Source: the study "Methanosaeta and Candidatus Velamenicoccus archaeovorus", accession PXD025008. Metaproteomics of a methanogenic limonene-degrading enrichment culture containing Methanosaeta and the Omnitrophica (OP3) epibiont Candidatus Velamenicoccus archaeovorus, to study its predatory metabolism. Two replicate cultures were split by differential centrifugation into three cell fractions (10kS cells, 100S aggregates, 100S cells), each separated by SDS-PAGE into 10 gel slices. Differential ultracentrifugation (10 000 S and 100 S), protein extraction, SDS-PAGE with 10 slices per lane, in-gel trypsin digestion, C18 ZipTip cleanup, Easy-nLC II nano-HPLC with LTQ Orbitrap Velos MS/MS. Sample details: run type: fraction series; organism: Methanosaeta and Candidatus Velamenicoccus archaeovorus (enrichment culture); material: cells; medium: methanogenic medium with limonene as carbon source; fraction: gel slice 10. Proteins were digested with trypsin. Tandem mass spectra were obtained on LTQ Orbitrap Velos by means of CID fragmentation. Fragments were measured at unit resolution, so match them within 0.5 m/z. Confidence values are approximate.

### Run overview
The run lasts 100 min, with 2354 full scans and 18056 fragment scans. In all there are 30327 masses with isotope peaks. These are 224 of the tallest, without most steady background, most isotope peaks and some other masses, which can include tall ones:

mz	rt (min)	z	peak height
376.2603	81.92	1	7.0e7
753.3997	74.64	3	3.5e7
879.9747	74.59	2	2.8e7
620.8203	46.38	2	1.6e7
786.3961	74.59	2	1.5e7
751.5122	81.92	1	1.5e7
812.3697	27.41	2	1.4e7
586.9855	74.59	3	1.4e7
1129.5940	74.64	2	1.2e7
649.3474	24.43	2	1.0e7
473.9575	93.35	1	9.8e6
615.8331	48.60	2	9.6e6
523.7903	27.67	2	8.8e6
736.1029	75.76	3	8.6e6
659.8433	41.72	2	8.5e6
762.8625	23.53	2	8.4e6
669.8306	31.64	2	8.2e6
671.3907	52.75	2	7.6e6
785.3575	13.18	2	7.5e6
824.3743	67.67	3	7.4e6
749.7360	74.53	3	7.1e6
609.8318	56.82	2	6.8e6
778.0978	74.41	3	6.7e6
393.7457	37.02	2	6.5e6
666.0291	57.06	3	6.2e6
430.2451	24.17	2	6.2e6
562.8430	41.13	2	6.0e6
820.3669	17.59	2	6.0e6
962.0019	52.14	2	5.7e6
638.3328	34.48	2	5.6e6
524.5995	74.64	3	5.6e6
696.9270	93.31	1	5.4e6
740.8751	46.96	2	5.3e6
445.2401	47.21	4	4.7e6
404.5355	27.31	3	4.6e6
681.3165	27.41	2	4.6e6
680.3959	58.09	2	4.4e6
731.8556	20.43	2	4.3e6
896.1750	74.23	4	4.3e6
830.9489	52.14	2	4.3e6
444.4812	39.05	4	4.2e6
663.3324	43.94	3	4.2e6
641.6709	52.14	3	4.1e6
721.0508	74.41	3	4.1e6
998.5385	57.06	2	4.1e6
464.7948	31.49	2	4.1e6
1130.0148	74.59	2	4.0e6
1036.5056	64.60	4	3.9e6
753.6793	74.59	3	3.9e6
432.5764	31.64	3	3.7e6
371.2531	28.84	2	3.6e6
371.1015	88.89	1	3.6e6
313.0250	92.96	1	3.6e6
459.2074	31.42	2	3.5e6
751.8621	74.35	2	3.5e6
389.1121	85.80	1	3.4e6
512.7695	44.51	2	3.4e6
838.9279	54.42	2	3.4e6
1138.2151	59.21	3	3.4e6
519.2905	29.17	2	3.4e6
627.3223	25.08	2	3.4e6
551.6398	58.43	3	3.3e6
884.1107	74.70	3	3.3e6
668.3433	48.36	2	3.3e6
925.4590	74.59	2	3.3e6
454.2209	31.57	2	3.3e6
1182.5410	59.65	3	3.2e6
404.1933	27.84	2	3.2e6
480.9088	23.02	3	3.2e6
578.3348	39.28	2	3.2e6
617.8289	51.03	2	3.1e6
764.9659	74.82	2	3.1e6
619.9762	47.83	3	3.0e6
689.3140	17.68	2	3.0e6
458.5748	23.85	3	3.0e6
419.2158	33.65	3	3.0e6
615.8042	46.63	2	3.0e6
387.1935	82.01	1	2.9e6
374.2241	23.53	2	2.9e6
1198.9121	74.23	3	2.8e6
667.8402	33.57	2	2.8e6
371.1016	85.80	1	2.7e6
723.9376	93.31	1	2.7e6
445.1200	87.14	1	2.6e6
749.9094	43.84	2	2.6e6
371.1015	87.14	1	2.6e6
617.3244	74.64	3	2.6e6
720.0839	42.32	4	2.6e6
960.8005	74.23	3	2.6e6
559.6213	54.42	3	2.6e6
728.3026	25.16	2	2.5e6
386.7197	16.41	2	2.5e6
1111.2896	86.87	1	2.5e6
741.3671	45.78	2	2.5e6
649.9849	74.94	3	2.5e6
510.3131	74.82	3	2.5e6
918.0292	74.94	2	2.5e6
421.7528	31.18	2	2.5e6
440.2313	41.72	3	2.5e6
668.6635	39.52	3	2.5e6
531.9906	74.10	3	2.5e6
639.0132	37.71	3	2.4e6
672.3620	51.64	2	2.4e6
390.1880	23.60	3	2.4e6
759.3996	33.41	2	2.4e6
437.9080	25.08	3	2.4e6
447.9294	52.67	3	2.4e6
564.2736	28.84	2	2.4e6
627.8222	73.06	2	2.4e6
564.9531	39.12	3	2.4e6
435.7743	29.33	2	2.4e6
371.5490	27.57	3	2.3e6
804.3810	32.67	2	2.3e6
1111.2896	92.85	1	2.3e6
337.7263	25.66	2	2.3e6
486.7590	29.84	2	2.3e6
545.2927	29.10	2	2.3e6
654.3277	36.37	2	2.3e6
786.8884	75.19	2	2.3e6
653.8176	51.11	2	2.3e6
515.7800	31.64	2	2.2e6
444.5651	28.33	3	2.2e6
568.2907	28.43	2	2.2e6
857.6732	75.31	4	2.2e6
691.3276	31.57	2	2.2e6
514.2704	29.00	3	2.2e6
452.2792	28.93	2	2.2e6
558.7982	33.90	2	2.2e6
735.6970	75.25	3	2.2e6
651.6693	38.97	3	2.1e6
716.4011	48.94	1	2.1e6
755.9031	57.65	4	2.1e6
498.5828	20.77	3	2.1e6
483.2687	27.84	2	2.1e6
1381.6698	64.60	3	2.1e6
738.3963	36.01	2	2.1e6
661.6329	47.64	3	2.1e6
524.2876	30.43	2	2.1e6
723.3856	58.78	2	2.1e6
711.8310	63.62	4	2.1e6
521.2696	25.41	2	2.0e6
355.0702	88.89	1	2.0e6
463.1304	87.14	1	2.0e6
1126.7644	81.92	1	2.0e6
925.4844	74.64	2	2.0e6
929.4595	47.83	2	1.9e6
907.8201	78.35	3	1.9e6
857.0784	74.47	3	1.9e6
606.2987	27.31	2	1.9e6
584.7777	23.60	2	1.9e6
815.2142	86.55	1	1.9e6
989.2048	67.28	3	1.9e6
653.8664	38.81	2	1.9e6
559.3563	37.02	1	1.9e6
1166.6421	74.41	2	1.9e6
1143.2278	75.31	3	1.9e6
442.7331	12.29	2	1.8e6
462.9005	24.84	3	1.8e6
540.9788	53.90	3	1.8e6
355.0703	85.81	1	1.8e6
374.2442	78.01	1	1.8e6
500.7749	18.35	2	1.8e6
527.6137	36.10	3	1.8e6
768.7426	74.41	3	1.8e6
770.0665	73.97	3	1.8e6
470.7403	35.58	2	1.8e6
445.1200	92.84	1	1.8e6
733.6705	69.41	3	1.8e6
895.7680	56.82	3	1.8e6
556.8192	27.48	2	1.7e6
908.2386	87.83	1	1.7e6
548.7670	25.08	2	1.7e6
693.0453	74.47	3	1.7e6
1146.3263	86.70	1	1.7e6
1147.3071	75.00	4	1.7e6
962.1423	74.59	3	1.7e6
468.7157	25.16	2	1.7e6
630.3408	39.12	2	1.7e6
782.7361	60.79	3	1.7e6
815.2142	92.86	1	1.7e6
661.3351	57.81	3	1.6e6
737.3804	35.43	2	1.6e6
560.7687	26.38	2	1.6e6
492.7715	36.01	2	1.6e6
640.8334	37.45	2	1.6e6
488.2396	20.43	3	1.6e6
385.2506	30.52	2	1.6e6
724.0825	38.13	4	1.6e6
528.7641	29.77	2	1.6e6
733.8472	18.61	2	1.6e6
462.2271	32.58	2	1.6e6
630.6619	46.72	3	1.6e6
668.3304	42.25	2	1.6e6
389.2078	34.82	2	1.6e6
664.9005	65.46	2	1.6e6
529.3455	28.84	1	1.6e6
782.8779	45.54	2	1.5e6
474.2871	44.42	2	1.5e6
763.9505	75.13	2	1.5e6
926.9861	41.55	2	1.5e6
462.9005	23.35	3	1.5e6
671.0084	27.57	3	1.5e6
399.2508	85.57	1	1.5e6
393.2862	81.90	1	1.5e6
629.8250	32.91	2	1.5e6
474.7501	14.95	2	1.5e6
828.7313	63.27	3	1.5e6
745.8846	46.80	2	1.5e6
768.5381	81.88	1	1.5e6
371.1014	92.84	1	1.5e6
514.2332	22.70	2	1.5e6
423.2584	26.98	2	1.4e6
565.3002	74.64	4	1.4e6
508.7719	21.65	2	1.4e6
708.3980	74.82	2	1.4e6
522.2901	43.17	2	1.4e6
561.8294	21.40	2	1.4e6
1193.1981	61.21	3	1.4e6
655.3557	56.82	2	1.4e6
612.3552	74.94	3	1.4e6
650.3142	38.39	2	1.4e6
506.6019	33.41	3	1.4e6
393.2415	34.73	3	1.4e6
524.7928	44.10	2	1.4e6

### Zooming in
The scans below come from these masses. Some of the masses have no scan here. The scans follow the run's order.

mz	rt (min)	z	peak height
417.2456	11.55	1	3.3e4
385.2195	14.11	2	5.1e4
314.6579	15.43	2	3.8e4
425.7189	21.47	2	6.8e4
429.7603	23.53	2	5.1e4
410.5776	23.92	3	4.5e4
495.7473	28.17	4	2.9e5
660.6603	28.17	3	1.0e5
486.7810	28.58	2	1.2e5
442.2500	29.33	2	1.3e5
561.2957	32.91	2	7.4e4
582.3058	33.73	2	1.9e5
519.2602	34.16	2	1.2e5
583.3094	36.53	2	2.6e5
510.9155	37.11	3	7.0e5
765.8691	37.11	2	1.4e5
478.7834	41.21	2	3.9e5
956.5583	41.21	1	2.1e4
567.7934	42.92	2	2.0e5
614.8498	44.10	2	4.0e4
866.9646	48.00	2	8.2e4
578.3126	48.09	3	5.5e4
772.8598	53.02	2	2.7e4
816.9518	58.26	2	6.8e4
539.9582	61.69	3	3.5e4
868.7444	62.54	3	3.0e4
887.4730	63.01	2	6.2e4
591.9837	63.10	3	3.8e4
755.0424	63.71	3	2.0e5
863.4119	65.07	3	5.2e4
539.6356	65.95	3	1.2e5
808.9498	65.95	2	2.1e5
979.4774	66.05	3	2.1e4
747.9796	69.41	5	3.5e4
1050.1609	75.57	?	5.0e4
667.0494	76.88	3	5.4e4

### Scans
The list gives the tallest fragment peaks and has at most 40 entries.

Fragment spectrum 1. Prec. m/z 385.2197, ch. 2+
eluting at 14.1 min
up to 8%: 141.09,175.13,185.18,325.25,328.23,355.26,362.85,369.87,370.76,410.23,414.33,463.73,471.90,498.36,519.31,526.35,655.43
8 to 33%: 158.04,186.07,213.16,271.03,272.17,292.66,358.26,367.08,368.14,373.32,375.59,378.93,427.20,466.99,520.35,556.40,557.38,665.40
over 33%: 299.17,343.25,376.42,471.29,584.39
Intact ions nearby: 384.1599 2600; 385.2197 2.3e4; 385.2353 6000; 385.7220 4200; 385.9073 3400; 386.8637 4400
Shortlist:
  NALQAPR (prob. 99%)
Fragment matches:
175.13 → y1 +R
272.17 → y2 +P
343.25 → y3 +A
471.29 → y4 +Q
584.39 → y5 +L
292.66 → y5^2
655.43 → y6 +A
328.23 → y6^2
186.07 → b2 +NA
299.17 → b3 +L
427.20 → b4 +Q
498.36 → b5 +A
325.25 → y3-H2O
410.23 → b4-NH3
271.03 → a3
158.04 → a2 or y1-NH3
376.42 → p-H2O^2

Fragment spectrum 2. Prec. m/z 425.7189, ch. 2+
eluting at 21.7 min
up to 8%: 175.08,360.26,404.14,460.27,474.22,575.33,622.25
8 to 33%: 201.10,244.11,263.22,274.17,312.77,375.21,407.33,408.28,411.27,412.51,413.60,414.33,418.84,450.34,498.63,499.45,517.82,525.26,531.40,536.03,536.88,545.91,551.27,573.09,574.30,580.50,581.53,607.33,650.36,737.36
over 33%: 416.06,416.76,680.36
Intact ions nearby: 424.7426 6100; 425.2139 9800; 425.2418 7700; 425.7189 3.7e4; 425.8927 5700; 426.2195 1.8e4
Shortlist: no peptide assigned

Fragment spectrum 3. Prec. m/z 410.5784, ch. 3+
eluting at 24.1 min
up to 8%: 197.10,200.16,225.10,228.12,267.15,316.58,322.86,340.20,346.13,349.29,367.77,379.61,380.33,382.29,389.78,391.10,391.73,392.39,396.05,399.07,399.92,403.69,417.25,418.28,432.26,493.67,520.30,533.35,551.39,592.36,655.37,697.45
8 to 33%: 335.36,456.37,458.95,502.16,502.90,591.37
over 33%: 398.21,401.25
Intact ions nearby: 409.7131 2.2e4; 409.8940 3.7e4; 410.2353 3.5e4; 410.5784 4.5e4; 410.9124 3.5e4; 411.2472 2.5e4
Shortlist:
  KPGITTVTSAVR (prob. 90%)
Fragment matches:
432.26 → y4
533.35 → y5 +T
502.90 → y10^2
551.39 → y11^2 +P
697.45 → b7
349.29 → b7^2

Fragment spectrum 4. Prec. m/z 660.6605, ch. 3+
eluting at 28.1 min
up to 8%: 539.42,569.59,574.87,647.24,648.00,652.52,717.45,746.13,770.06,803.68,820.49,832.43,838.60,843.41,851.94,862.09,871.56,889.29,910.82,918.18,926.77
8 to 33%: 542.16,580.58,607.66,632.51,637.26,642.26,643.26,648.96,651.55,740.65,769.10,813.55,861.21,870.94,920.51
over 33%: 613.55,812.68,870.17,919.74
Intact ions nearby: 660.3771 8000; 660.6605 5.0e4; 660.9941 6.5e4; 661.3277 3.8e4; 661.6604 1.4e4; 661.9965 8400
Shortlist:
  AAVDSGWRPHADQVGQTGK (prob. 99%)
Fragment matches:
717.45 → y7
832.43 → y8 +D
740.65 → y13^2
769.10 → y14^2 +G
812.68 → y15^2 +S
542.16 → y15^3
870.17 → y16^2 +D
580.58 → y16^3
919.74 → y17^2 +V
613.55 → y17^3
637.26 → y18^3 +A
843.41 → b8
539.42 → b10^2 +PH
632.51 → b12^2 +AD
838.60 → b16^2

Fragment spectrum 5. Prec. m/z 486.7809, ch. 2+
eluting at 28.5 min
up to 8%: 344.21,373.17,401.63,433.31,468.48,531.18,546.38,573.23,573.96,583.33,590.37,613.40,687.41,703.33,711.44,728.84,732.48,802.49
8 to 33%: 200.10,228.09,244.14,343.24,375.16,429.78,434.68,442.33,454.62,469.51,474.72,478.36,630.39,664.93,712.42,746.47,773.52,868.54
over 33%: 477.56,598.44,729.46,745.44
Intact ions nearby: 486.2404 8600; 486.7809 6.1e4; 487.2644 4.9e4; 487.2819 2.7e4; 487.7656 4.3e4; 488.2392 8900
Shortlist:
  NIM[+15.9949]GVVVPK (prob. 99%)
Fragment matches:
244.14 → y2 +PK
343.24 → y3 +V
442.33 → y4 +V
598.44 → y6 +GV
745.44 → y7 +M[+15.9949]
373.17 → y7^2
429.78 → y8^2 +I
228.09 → b2 +NI
375.16 → b3 +M[+15.9949]
531.18 → b5 +GV
630.39 → b6 +V
729.46 → b7 +V
613.40 → b6-NH3
711.44 → b7-H2O
712.42 → b7-NH3
200.10 → a2
477.56 → p-H2O^2
746.47 → y7 M+1

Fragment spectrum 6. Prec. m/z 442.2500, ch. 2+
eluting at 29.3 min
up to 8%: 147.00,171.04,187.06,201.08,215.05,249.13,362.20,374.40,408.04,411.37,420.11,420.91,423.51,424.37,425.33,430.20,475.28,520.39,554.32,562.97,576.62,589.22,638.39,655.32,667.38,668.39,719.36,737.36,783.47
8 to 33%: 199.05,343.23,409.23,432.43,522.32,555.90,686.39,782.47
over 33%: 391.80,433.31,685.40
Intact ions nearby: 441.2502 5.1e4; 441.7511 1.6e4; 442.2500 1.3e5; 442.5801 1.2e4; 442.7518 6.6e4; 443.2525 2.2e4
Shortlist:
  TPYIYVK (prob. 99%)
Fragment matches:
147.00 → y1 +K
409.23 → y3 +YV
522.32 → y4 +I
685.40 → y5 +Y
343.23 → y5^2
782.47 → y6 +P
391.80 → y6^2
199.05 → b2 +TP
362.20 → b3 +Y
475.28 → b4 +I
638.39 → b5 +Y
737.36 → b6 +V
667.38 → y5-H2O
719.36 → b6-H2O
171.04 → a2
433.31 → p-H2O^2
686.39 → y5 M+1
783.47 → y6 M+1

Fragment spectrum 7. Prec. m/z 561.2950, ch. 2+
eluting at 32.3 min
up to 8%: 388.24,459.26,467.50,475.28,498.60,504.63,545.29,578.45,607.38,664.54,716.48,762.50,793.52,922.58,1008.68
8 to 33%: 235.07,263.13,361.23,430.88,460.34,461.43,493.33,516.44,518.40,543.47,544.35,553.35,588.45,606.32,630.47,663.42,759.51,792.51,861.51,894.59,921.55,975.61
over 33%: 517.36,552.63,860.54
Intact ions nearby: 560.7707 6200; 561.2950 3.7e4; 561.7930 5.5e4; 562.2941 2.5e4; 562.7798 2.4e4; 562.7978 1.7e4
Shortlist:
  LSEEFQQIK (prob. 99%)
Fragment matches:
388.24 → y3 +QIK
516.44 → y4 +Q
663.42 → y5 +F
792.51 → y6 +E
921.55 → y7 +E
461.43 → y7^2
1008.68 → y8 +S
459.26 → b4
606.32 → b5 +F
975.61 → b8 +QQI
716.48 → b6-H2O
578.45 → a5
552.63 → p-H2O^2
607.38 → b5 M+1
664.54 → y5 M+1
793.52 → y6 M+1
922.58 → y7 M+1

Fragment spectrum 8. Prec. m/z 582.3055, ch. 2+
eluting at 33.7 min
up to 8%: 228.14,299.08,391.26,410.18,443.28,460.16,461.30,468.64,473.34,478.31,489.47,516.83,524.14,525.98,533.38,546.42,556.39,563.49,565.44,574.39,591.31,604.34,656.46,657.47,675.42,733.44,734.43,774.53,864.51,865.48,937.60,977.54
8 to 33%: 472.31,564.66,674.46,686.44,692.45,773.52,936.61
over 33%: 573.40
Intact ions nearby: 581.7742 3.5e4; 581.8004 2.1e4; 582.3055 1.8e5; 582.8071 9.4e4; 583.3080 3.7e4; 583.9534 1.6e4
Shortlist:
  LNYSLTPAER (prob. 99%)
Fragment matches:
472.31 → y4
686.44 → y6 +LT
773.52 → y7 +S
936.61 → y8 +Y
525.98 → y9^2 +N
228.14 → b2 +LN
391.26 → b3 +Y
478.31 → b4 +S
591.31 → b5 +L
692.45 → b6 +T
556.39 → y5-NH3
674.46 → b6-H2O
473.34 → y4 M+1
774.53 → y7 M+1
937.60 → y8 M+1

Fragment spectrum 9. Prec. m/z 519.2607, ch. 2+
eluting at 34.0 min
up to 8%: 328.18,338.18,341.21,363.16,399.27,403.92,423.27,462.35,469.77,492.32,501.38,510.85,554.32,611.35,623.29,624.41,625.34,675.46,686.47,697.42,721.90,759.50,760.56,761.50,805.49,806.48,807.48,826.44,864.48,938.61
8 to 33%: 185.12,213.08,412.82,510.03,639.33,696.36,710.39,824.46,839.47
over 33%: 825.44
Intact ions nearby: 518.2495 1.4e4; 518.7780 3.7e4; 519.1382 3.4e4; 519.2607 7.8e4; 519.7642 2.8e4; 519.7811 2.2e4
Shortlist:
  VLDAFESEK (prob. 99%)
Fragment matches:
363.16 → y3 +SEK
492.32 → y4 +E
639.33 → y5 +F
710.39 → y6 +A
825.44 → y7 +D
938.61 → y8 +L
469.77 → y8^2
213.08 → b2 +VL
328.18 → b3 +D
399.27 → b4 +A
675.46 → b6 +FE
185.12 → a2
510.03 → p-H2O^2
826.44 → y7 M+1

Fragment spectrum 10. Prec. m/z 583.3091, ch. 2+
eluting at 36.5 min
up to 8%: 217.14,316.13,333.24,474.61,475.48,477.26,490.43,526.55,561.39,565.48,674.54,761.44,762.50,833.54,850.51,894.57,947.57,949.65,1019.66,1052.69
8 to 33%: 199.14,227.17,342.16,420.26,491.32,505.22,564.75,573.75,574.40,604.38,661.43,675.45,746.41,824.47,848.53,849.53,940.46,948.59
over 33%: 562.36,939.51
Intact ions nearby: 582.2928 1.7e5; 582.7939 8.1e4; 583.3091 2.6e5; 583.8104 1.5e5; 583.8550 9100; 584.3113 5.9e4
Shortlist:
  LLDYVAASGEK (prob. 99%)
Fragment matches:
333.24 → y3 +GEK
420.26 → y4 +S
491.32 → y5 +A
562.36 → y6 +A
661.43 → y7 +V
824.47 → y8 +Y
939.51 → y9 +D
1052.69 → y10 +L
227.17 → b2 +LL
342.16 → b3 +D
505.22 → b4 +Y
604.38 → b5 +V
675.45 → b6 +A
746.41 → b7 +A
833.54 → b8 +S
1019.66 → b10 +GE
316.13 → y3-NH3
199.14 → a2
477.26 → a4
574.40 → p-H2O^2
940.46 → y9 M+1

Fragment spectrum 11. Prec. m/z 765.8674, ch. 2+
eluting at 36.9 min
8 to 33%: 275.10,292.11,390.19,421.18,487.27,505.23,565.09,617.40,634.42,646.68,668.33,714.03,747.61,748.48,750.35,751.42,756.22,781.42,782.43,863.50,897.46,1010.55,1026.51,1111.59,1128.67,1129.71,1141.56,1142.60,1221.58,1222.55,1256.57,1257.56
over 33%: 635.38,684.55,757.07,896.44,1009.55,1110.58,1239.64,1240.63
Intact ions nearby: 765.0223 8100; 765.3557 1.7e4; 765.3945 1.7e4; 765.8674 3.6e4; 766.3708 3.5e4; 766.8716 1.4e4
Shortlist:
  YKETIDLYDDAGK (prob. 99%)
Fragment matches:
390.19 → y4
668.33 → y6 +YD
781.42 → y7 +L
896.44 → y8 +D
1009.55 → y9 +I
1110.58 → y10 +T
1239.64 → y11 +E
684.55 → y12^2 +K
292.11 → b2 +YK
421.18 → b3 +E
635.38 → b5 +TI
750.35 → b6 +D
863.50 → b7 +L
1026.51 → b8 +Y
1141.56 → b9 +D
1256.57 → b10 +D
487.27 → y5-H2O
1221.58 → y11-H2O
617.40 → b5-H2O
275.10 → b2-NH3 or y3
505.23 → y5 or b4-NH3
757.07 → p-H2O^2
751.42 → b6 M+1
782.43 → y7 M+1
897.46 → y8 M+1
1010.55 → y9 M+1
1111.59 → y10 M+1
1142.60 → b9 M+1
1240.63 → y11 M+1
1257.56 → b10 M+1

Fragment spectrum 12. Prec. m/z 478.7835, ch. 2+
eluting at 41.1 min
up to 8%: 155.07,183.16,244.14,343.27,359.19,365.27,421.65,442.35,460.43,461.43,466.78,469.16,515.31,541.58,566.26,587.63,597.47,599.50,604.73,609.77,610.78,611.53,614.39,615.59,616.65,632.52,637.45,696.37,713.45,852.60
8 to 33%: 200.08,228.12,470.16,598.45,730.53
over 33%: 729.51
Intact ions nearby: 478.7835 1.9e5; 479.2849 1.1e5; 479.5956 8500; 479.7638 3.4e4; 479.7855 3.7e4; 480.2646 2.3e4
Against scan 5, this peptide measures about 15.99 Da lighter. Shared peaks include scan 5's b2, y2, y3, y4 and y6. Shifted by that mass: that scan's b3 to 359.19, b5 to 515.31, b6 to 614.39, b7 to 713.45, y7 to 729.51.
Shortlist:
  NIMGVVVPK (prob. 99%)
Fragment matches:
244.14 → y2 +PK
343.27 → y3 +V
442.35 → y4 +V
598.45 → y6 +GV
729.51 → y7 +M
228.12 → b2 +NI
359.19 → b3 +M
515.31 → b5 +GV
614.39 → b6 +V
713.45 → b7 +V
696.37 → b7-NH3
200.08 → a2
470.16 → p-H2O^2
599.50 → y6 M+1
730.53 → y7 M+1

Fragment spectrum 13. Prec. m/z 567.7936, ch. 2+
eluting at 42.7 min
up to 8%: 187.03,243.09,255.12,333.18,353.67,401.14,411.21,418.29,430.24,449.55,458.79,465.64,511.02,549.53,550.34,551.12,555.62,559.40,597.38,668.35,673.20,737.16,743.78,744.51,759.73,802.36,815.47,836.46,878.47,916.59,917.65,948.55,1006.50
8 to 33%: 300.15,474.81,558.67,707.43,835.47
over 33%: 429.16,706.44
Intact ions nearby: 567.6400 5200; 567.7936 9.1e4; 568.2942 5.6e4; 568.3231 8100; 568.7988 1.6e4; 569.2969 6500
Shortlist:
  N[+0.9840]ALEPYLSAR (prob. 80%)
Fragment matches:
333.18 → y3 +SAR
706.44 → y6 +PYL
353.67 → y6^2
835.47 → y7 +E
418.29 → y7^2
948.55 → y8 +L
474.81 → y8^2
187.03 → b2 +N[+0.9840]A
300.15 → b3 +L
429.16 → b4 +E
802.36 → b7 +PYL
411.21 → b4-H2O
401.14 → a4
558.67 → p-H2O^2
430.24 → b4 M+1
707.43 → y6 M+1
836.46 → y7 M+1

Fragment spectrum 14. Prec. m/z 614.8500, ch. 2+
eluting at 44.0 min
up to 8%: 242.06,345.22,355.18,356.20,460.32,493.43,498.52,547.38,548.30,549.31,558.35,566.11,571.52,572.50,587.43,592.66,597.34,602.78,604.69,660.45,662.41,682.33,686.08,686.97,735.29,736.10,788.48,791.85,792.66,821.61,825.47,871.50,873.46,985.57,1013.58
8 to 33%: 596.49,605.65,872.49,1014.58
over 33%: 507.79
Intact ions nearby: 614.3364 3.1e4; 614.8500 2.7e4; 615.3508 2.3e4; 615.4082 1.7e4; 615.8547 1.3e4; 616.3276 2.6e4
Shortlist:
  LTPEQLSSVVR (prob. 85%)
Fragment matches:
460.32 → y4
547.38 → y5 +S
660.45 → y6 +L
788.48 → y7 +Q
1014.58 → y9 +PE
507.79 → y9^2
558.35 → y10^2 +T
355.18 → y3-H2O
605.65 → p-H2O^2

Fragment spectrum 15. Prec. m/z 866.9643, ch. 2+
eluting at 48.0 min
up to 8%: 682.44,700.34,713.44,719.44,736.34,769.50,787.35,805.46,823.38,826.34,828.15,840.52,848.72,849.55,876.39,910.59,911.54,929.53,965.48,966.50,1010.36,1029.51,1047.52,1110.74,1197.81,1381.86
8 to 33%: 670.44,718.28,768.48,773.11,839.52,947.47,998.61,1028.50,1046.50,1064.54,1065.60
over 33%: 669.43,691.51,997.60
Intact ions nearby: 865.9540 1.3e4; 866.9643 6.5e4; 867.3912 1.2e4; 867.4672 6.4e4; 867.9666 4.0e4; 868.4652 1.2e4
Shortlist:
  STYPSSISAAVPGGVIAR (prob. 99%)
Fragment matches:
669.43 → y7
768.48 → y8 +V
839.52 → y9 +A
910.59 → y10 +A
997.60 → y11 +S
1110.74 → y12 +I
1197.81 → y13 +S
1381.86 → y15 +PS
691.51 → y15^2
773.11 → y16^2 +Y
736.34 → b7
823.38 → b8 +S
965.48 → b10 +AA
1064.54 → b11 +V
718.28 → b7-H2O
805.46 → b8-H2O
876.39 → b9-H2O
947.47 → b10-H2O
1046.50 → b11-H2O
670.44 → y7 M+1
719.44 → b7-H2O M+1
769.50 → y8 M+1
840.52 → y9 M+1
911.54 → y10 M+1
966.50 → b10 M+1
998.61 → y11 M+1
1065.60 → b11 M+1

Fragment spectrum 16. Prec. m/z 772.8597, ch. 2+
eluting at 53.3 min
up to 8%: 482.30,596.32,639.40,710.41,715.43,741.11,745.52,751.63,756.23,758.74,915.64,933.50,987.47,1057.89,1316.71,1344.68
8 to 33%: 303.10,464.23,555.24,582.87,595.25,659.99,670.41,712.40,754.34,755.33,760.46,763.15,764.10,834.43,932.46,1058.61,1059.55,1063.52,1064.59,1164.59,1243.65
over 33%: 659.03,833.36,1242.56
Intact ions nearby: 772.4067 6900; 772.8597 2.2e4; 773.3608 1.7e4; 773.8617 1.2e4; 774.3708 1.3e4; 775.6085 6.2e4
Shortlist:
  [-17.0265]-QGVITMVYDHDQR (prob. 99%)
Fragment matches:
303.10 → y2 +QR
555.24 → y4 +HD
670.41 → y5 +D
833.36 → y6 +Y
932.46 → y7 +V
1063.52 → y8 +M
1164.59 → y9 +T
582.87 → y9^2
639.40 → y10^2 +I
482.30 → b5
712.40 → b7 +MV
1242.56 → b11
464.23 → b5-H2O
595.25 → b6-H2O
834.43 → y6 M+1
933.50 → y7 M+1
1243.65 → b11 M+1

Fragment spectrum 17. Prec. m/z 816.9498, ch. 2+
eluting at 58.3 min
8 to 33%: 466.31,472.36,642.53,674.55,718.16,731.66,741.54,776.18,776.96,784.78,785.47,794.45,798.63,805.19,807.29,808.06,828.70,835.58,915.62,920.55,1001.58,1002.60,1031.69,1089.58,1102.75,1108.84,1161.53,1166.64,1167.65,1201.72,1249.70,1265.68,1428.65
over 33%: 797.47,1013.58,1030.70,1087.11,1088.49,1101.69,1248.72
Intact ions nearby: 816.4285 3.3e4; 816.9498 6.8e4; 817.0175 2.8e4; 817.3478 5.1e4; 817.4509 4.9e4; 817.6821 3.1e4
Shortlist:
  IGDVM[+15.9949]ADSSVGILVLK (prob. 99%)
Fragment matches:
472.36 → y4
642.53 → y6 +GI
741.54 → y7 +V
828.70 → y8 +S
915.62 → y9 +S
1030.70 → y10 +D
1101.69 → y11 +A
1248.72 → y12 +M[+15.9949]
674.55 → y13^2 +V
1161.53 → b12
1013.58 → y10-NH3
1031.69 → y10 M+1
1102.75 → y11 M+1
1249.70 → y12 M+1

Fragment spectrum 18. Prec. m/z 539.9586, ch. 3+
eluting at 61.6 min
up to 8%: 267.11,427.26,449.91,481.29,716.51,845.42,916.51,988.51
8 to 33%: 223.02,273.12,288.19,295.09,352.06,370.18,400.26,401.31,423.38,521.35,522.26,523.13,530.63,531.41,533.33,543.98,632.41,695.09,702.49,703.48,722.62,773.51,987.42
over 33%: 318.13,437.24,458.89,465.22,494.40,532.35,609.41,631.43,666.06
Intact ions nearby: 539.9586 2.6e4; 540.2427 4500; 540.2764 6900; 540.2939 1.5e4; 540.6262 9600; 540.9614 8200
Shortlist:
  SQAISSAAEAAVMILR (prob. 99%)
Fragment matches:
288.19 → y2 +LR
401.31 → y3 +I
532.35 → y4 +M
631.43 → y5 +V
702.49 → y6 +A
773.51 → y7 +A
400.26 → b4
716.51 → b8
845.42 → b9 +E
423.38 → b9^2
916.51 → b10 +A
458.89 → b10^2
987.42 → b11 +A
494.40 → b11^2
543.98 → b12^2 +V
609.41 → b13^2 +M
666.06 → b14^2 +I
722.62 → b15^2 +L
449.91 → b10-H2O^2
533.33 → y4 M+1
632.41 → y5 M+1
703.48 → y6 M+1
988.51 → b11 M+1

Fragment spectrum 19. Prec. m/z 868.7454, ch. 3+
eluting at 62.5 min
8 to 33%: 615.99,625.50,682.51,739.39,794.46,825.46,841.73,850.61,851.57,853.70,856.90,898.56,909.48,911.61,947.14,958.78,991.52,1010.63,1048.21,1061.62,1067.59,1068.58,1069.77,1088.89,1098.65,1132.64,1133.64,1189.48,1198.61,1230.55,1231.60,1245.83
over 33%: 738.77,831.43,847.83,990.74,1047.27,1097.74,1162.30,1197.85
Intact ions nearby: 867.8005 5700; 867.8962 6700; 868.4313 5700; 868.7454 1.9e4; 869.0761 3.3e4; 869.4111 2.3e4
Shortlist:
  LPAETISADYALEYGTDSLYM[+15.9949]HK (prob. 99%)
Fragment matches:
794.46 → y6
909.48 → y7 +D
1010.63 → y8 +T
1067.59 → y9 +G
1230.55 → y10 +Y
615.99 → y10^2
911.61 → y15^2
947.14 → y16^2 +A
990.74 → y17^2 +S
1047.27 → y18^2 +I
1097.74 → y19^2 +T
1162.30 → y20^2 +E
1197.85 → y21^2 +A
831.43 → y22^3 +P
625.50 → b6
898.56 → b9 +SAD
1061.62 → b10 +Y
1132.64 → b11 +A
1245.83 → b12 +L
1068.58 → y9 M+1
1133.64 → b11 M+1
1231.60 → y10 M+1

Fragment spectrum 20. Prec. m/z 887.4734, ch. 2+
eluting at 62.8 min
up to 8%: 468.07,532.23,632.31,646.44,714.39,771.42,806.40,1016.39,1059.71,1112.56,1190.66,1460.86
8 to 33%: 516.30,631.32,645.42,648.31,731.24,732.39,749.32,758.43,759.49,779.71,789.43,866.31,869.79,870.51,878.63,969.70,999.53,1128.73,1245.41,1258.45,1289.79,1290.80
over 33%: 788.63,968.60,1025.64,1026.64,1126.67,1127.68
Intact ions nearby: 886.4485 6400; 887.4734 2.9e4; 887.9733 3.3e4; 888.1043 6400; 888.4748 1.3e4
Shortlist:
  VVDGNYTGPILEEVIR (prob. 99%)
Fragment matches:
516.30 → y4
645.42 → y5 +E
758.43 → y6 +L
968.60 → y8 +PI
1025.64 → y9 +G
1126.67 → y10 +T
1289.79 → y11 +Y
1460.86 → y13 +GN
788.63 → y14^2 +D
648.31 → b6
749.32 → b7 +T
806.40 → b8 +G
1016.39 → b10 +PI
631.32 → b6-NH3
732.39 → b7-NH3
999.53 → b10-NH3
1112.56 → b11-NH3
731.24 → y13^2 or b7-H2O
878.63 → p-H2O^2
632.31 → b6-NH3 M+1
646.44 → y5 M+1
759.49 → y6 M+1
969.70 → y8 M+1
1026.64 → y9 M+1
1127.68 → y10 M+1
1290.80 → y11 M+1

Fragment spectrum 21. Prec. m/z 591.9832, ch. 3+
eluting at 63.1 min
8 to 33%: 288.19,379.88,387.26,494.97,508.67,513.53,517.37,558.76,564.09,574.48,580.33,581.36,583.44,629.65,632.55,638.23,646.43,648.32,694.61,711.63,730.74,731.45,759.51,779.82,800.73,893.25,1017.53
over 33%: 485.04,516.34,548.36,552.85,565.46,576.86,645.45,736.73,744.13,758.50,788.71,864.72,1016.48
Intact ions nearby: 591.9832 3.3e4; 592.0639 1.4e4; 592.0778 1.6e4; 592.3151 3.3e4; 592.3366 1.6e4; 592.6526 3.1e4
The same neutral mass as scan 20, at another charge and at about the same time. The peaks in common include that scan's b6, b10, y4, y6 and y14^2.
Shortlist:
  VVDGNYTGPILEEVIR (prob. 99%)
Fragment matches:
288.19 → y2 +IR
387.26 → y3 +V
516.34 → y4 +E
758.50 → y6 +LE
379.88 → y6^2
485.04 → y8^2 +PI
513.53 → y9^2 +G
564.09 → y10^2 +T
730.74 → y13^2 +GNY
788.71 → y14^2 +D
648.32 → b6
1016.48 → b10
508.67 → b10^2
565.46 → b11^2 +L
694.61 → b13^2 +EE
744.13 → b14^2 +V
800.73 → b15^2 +I
645.45 → y5 or y11^2
517.37 → y4 M+1
759.51 → y6 M+1
1017.53 → b10 M+1

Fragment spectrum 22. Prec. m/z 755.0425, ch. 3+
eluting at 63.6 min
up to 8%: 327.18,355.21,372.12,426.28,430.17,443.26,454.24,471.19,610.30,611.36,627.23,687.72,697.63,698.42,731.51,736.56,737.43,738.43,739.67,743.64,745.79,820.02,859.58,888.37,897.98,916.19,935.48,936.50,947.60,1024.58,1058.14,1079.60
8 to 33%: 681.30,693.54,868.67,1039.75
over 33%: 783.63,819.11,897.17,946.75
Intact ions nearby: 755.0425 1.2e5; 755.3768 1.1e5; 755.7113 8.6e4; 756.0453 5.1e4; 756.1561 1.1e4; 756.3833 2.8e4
Shortlist:
  ANWVGVAGDFNSWKPDSLTAK (prob. 99%)
Fragment matches:
697.63 → y12^2
783.63 → y14^2 +GD
819.11 → y15^2 +A
868.67 → y16^2 +V
897.17 → y17^2 +G
946.75 → y18^2 +V
1039.75 → y19^2 +W
693.54 → y19^3
372.12 → b3 +ANW
471.19 → b4 +V
627.23 → b6 +GV
698.42 → b7 +A
681.30 → b7-NH3
737.43 → b8-H2O

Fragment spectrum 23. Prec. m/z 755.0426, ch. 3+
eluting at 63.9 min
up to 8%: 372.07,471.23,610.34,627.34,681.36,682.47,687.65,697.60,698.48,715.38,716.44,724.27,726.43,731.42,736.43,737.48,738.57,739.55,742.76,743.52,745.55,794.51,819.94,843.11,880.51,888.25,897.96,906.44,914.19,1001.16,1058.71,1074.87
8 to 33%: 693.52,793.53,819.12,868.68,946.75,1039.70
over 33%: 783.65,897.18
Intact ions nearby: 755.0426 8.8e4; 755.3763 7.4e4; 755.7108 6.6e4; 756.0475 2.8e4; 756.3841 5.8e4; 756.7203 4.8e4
Same precursor as scan 22 and at about the same time. The peaks in common include scan 22's y12^2, y14^2, y15^2, y16^2, y17^2, y18^2, y19^2 and y19^3.
Shortlist:
  ANWVGVAGDFNSWKPDSLTAK (prob. 90%)
Fragment matches:
731.42 → y7
697.60 → y12^2
783.65 → y14^2 +GD
819.12 → y15^2 +A
868.68 → y16^2 +V
897.18 → y17^2 +G
946.75 → y18^2 +V
1039.70 → y19^2 +W
693.52 → y19^3
372.07 → b3 +ANW
471.23 → b4 +V
627.34 → b6 +GV
681.36 → b7-NH3
737.48 → b8-H2O
682.47 → b7-NH3 M+1
738.57 → b8-H2O M+1

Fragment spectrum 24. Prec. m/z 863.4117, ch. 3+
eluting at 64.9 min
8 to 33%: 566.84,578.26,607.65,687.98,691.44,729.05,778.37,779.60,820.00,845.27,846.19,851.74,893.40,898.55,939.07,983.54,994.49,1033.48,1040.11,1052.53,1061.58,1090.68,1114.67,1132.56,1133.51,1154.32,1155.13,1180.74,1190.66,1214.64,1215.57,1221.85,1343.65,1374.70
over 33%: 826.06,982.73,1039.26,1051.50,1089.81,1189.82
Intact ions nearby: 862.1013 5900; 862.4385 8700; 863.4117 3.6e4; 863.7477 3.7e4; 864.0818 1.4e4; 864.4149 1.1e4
Against scan 19, this peptide measures about 16.00 Da lighter. The peaks in common include that scan's b9, b10 and b11. Shifted by that mass: scan 19's y6 to 778.37, y7 to 893.40, y8 to 994.49, y9 to 1051.50, y10 to 1214.64.
Shortlist:
  LPAETISADYALEYGTDSLYMHK (prob. 99%)
Fragment matches:
578.26 → y4
691.44 → y5 +L
778.37 → y6 +S
893.40 → y7 +D
994.49 → y8 +T
1051.50 → y9 +G
1214.64 → y10 +Y
1343.65 → y11 +E
729.05 → y12^2 +L
846.19 → y14^2 +YA
939.07 → y16^2 +AD
982.73 → y17^2 +S
1039.26 → y18^2 +I
1089.81 → y19^2 +T
1154.32 → y20^2 +E
1189.82 → y21^2 +A
826.06 → y22^3 +P
898.55 → b9
1061.58 → b10 +Y
1132.56 → b11 +A
566.84 → b11^2
1374.70 → b13 +LE
687.98 → b13^2
1221.85 → b22^2
1180.74 → y21-H2O^2
1052.53 → y9 M+1
1133.51 → b11 M+1
1215.57 → y10 M+1

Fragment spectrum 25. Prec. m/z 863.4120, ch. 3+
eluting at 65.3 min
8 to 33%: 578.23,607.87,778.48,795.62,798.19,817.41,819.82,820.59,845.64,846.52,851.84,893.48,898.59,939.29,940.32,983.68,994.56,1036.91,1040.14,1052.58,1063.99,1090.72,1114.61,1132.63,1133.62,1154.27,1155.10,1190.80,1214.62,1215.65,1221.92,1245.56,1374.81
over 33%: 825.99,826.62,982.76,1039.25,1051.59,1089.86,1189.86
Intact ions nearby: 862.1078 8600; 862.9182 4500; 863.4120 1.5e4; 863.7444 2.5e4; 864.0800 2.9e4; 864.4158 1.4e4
Same precursor as scan 24 and at about the same time. The peaks in common include scan 24's y10, y16^2, y17^2, y18^2, y19^2, y20^2, y21^2 and y22^3.
Shortlist:
  LPAETISADYALEYGTDSLYMHK (prob. 99%)
Fragment matches:
578.23 → y4
778.48 → y6 +SL
893.48 → y7 +D
994.56 → y8 +T
1051.59 → y9 +G
1214.62 → y10 +Y
607.87 → y10^2
939.29 → y16^2
982.76 → y17^2 +S
1039.25 → y18^2 +I
1089.86 → y19^2 +T
1154.27 → y20^2 +E
1189.86 → y21^2 +A
825.99 → y22^3 +P
898.59 → b9
1132.63 → b11 +YA
1245.56 → b12 +L
1374.81 → b13 +E
798.19 → b15^2 +YG
1221.92 → b22^2
1114.61 → b11-H2O
1052.58 → y9 M+1
1133.62 → b11 M+1
1215.65 → y10 M+1

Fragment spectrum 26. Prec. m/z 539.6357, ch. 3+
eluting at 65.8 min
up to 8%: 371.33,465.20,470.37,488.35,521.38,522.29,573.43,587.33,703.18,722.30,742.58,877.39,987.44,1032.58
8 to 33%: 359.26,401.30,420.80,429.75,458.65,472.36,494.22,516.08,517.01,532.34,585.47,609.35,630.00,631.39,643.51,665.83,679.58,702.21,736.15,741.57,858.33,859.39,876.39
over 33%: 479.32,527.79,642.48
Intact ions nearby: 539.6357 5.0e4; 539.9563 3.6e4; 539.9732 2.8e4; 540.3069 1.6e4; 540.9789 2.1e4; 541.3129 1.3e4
Relative to scan 17, this peptide measures about 16.00 Da lighter. The peaks in common include that scan's y4, y6 and y7.
Shortlist:
  IGDVMADSSVGILVLK (prob. 99%)
Fragment matches:
359.26 → y3 +VLK
472.36 → y4 +L
585.47 → y5 +I
642.48 → y6 +G
741.57 → y7 +V
371.33 → y7^2
458.65 → y9^2 +SS
516.08 → y10^2 +D
587.33 → b6
702.21 → b7 +D
876.39 → b9 +SS
1032.58 → b11 +VG
517.01 → b11^2
573.43 → b12^2 +I
630.00 → b13^2 +L
679.58 → b14^2 +V
736.15 → b15^2 +L
858.33 → b9-H2O
429.75 → b9-H2O^2
479.32 → b10-H2O^2
643.51 → y6 M+1
703.18 → b7 M+1
742.58 → y7 M+1
859.39 → b9-H2O M+1
877.39 → b9 M+1

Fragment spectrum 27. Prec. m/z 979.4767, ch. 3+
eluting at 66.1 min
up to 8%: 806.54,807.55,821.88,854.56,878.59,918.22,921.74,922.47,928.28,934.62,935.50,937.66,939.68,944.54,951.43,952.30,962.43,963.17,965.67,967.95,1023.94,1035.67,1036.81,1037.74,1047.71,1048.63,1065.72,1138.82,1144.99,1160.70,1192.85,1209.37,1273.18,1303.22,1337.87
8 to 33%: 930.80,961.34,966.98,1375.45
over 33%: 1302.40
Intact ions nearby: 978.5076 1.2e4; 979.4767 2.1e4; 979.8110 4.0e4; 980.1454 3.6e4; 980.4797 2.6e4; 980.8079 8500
Shortlist: no reliable match

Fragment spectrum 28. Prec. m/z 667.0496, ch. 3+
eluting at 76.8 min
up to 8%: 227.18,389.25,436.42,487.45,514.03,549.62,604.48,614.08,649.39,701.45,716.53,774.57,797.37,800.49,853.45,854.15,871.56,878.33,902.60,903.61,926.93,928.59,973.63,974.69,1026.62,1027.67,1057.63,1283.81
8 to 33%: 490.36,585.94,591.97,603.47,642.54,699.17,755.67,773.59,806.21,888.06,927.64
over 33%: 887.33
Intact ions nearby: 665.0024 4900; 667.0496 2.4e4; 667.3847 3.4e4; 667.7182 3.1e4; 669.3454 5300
Shortlist:
  ILPFLDEVVAEGLITLEK (prob. 99%)
Fragment matches:
389.25 → y3 +LEK
490.36 → y4 +T
603.47 → y5 +I
716.53 → y6 +L
773.59 → y7 +G
902.60 → y8 +E
973.63 → y9 +A
487.45 → y9^2
887.33 → y16^2
227.18 → b2 +IL
927.64 → b8
1026.62 → b9 +V
514.03 → b9^2
549.62 → b10^2 +A
614.08 → b11^2 +E
642.54 → b12^2 +G
699.17 → b13^2 +L
755.67 → b14^2 +I
806.21 → b15^2 +T
800.49 → a7
604.48 → y5 M+1
774.57 → y7 M+1
903.61 → y8 M+1
928.59 → b8 M+1
974.69 → y9 M+1
1027.67 → b9 M+1

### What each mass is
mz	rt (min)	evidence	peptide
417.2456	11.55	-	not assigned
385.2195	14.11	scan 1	NALQAPR
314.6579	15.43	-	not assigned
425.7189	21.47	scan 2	not assigned
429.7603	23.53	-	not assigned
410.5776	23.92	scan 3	KPGITTVTSAVR
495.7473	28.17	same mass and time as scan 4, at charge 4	AAVDSGWRPHADQVGQTGK
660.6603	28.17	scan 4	AAVDSGWRPHADQVGQTGK
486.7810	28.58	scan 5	NIM[+15.9949]GVVVPK
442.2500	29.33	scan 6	TPYIYVK
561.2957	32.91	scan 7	LSEEFQQIK
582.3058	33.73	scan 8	LNYSLTPAER
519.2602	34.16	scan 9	VLDAFESEK
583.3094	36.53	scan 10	LLDYVAASGEK
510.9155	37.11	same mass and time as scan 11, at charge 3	YKETIDLYDDAGK
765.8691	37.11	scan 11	YKETIDLYDDAGK
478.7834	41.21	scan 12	NIMGVVVPK
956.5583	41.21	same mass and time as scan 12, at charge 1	NIMGVVVPK
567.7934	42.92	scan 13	N[+0.9840]ALEPYLSAR (uncertain)
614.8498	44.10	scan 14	LTPEQLSSVVR
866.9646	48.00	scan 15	STYPSSISAAVPGGVIAR
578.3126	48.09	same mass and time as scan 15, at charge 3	STYPSSISAAVPGGVIAR
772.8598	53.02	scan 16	[-17.0265]-QGVITMVYDHDQR
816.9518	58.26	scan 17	IGDVM[+15.9949]ADSSVGILVLK
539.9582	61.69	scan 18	SQAISSAAEAAVMILR
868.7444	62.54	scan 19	LPAETISADYALEYGTDSLYM[+15.9949]HK
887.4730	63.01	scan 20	VVDGNYTGPILEEVIR
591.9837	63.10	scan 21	VVDGNYTGPILEEVIR
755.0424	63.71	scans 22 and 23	ANWVGVAGDFNSWKPDSLTAK
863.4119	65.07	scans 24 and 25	LPAETISADYALEYGTDSLYMHK
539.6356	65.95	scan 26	IGDVMADSSVGILVLK
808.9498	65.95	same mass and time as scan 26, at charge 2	IGDVMADSSVGILVLK
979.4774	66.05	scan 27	not assigned
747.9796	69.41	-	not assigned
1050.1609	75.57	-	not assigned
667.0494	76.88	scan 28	ILPFLDEVVAEGLITLEK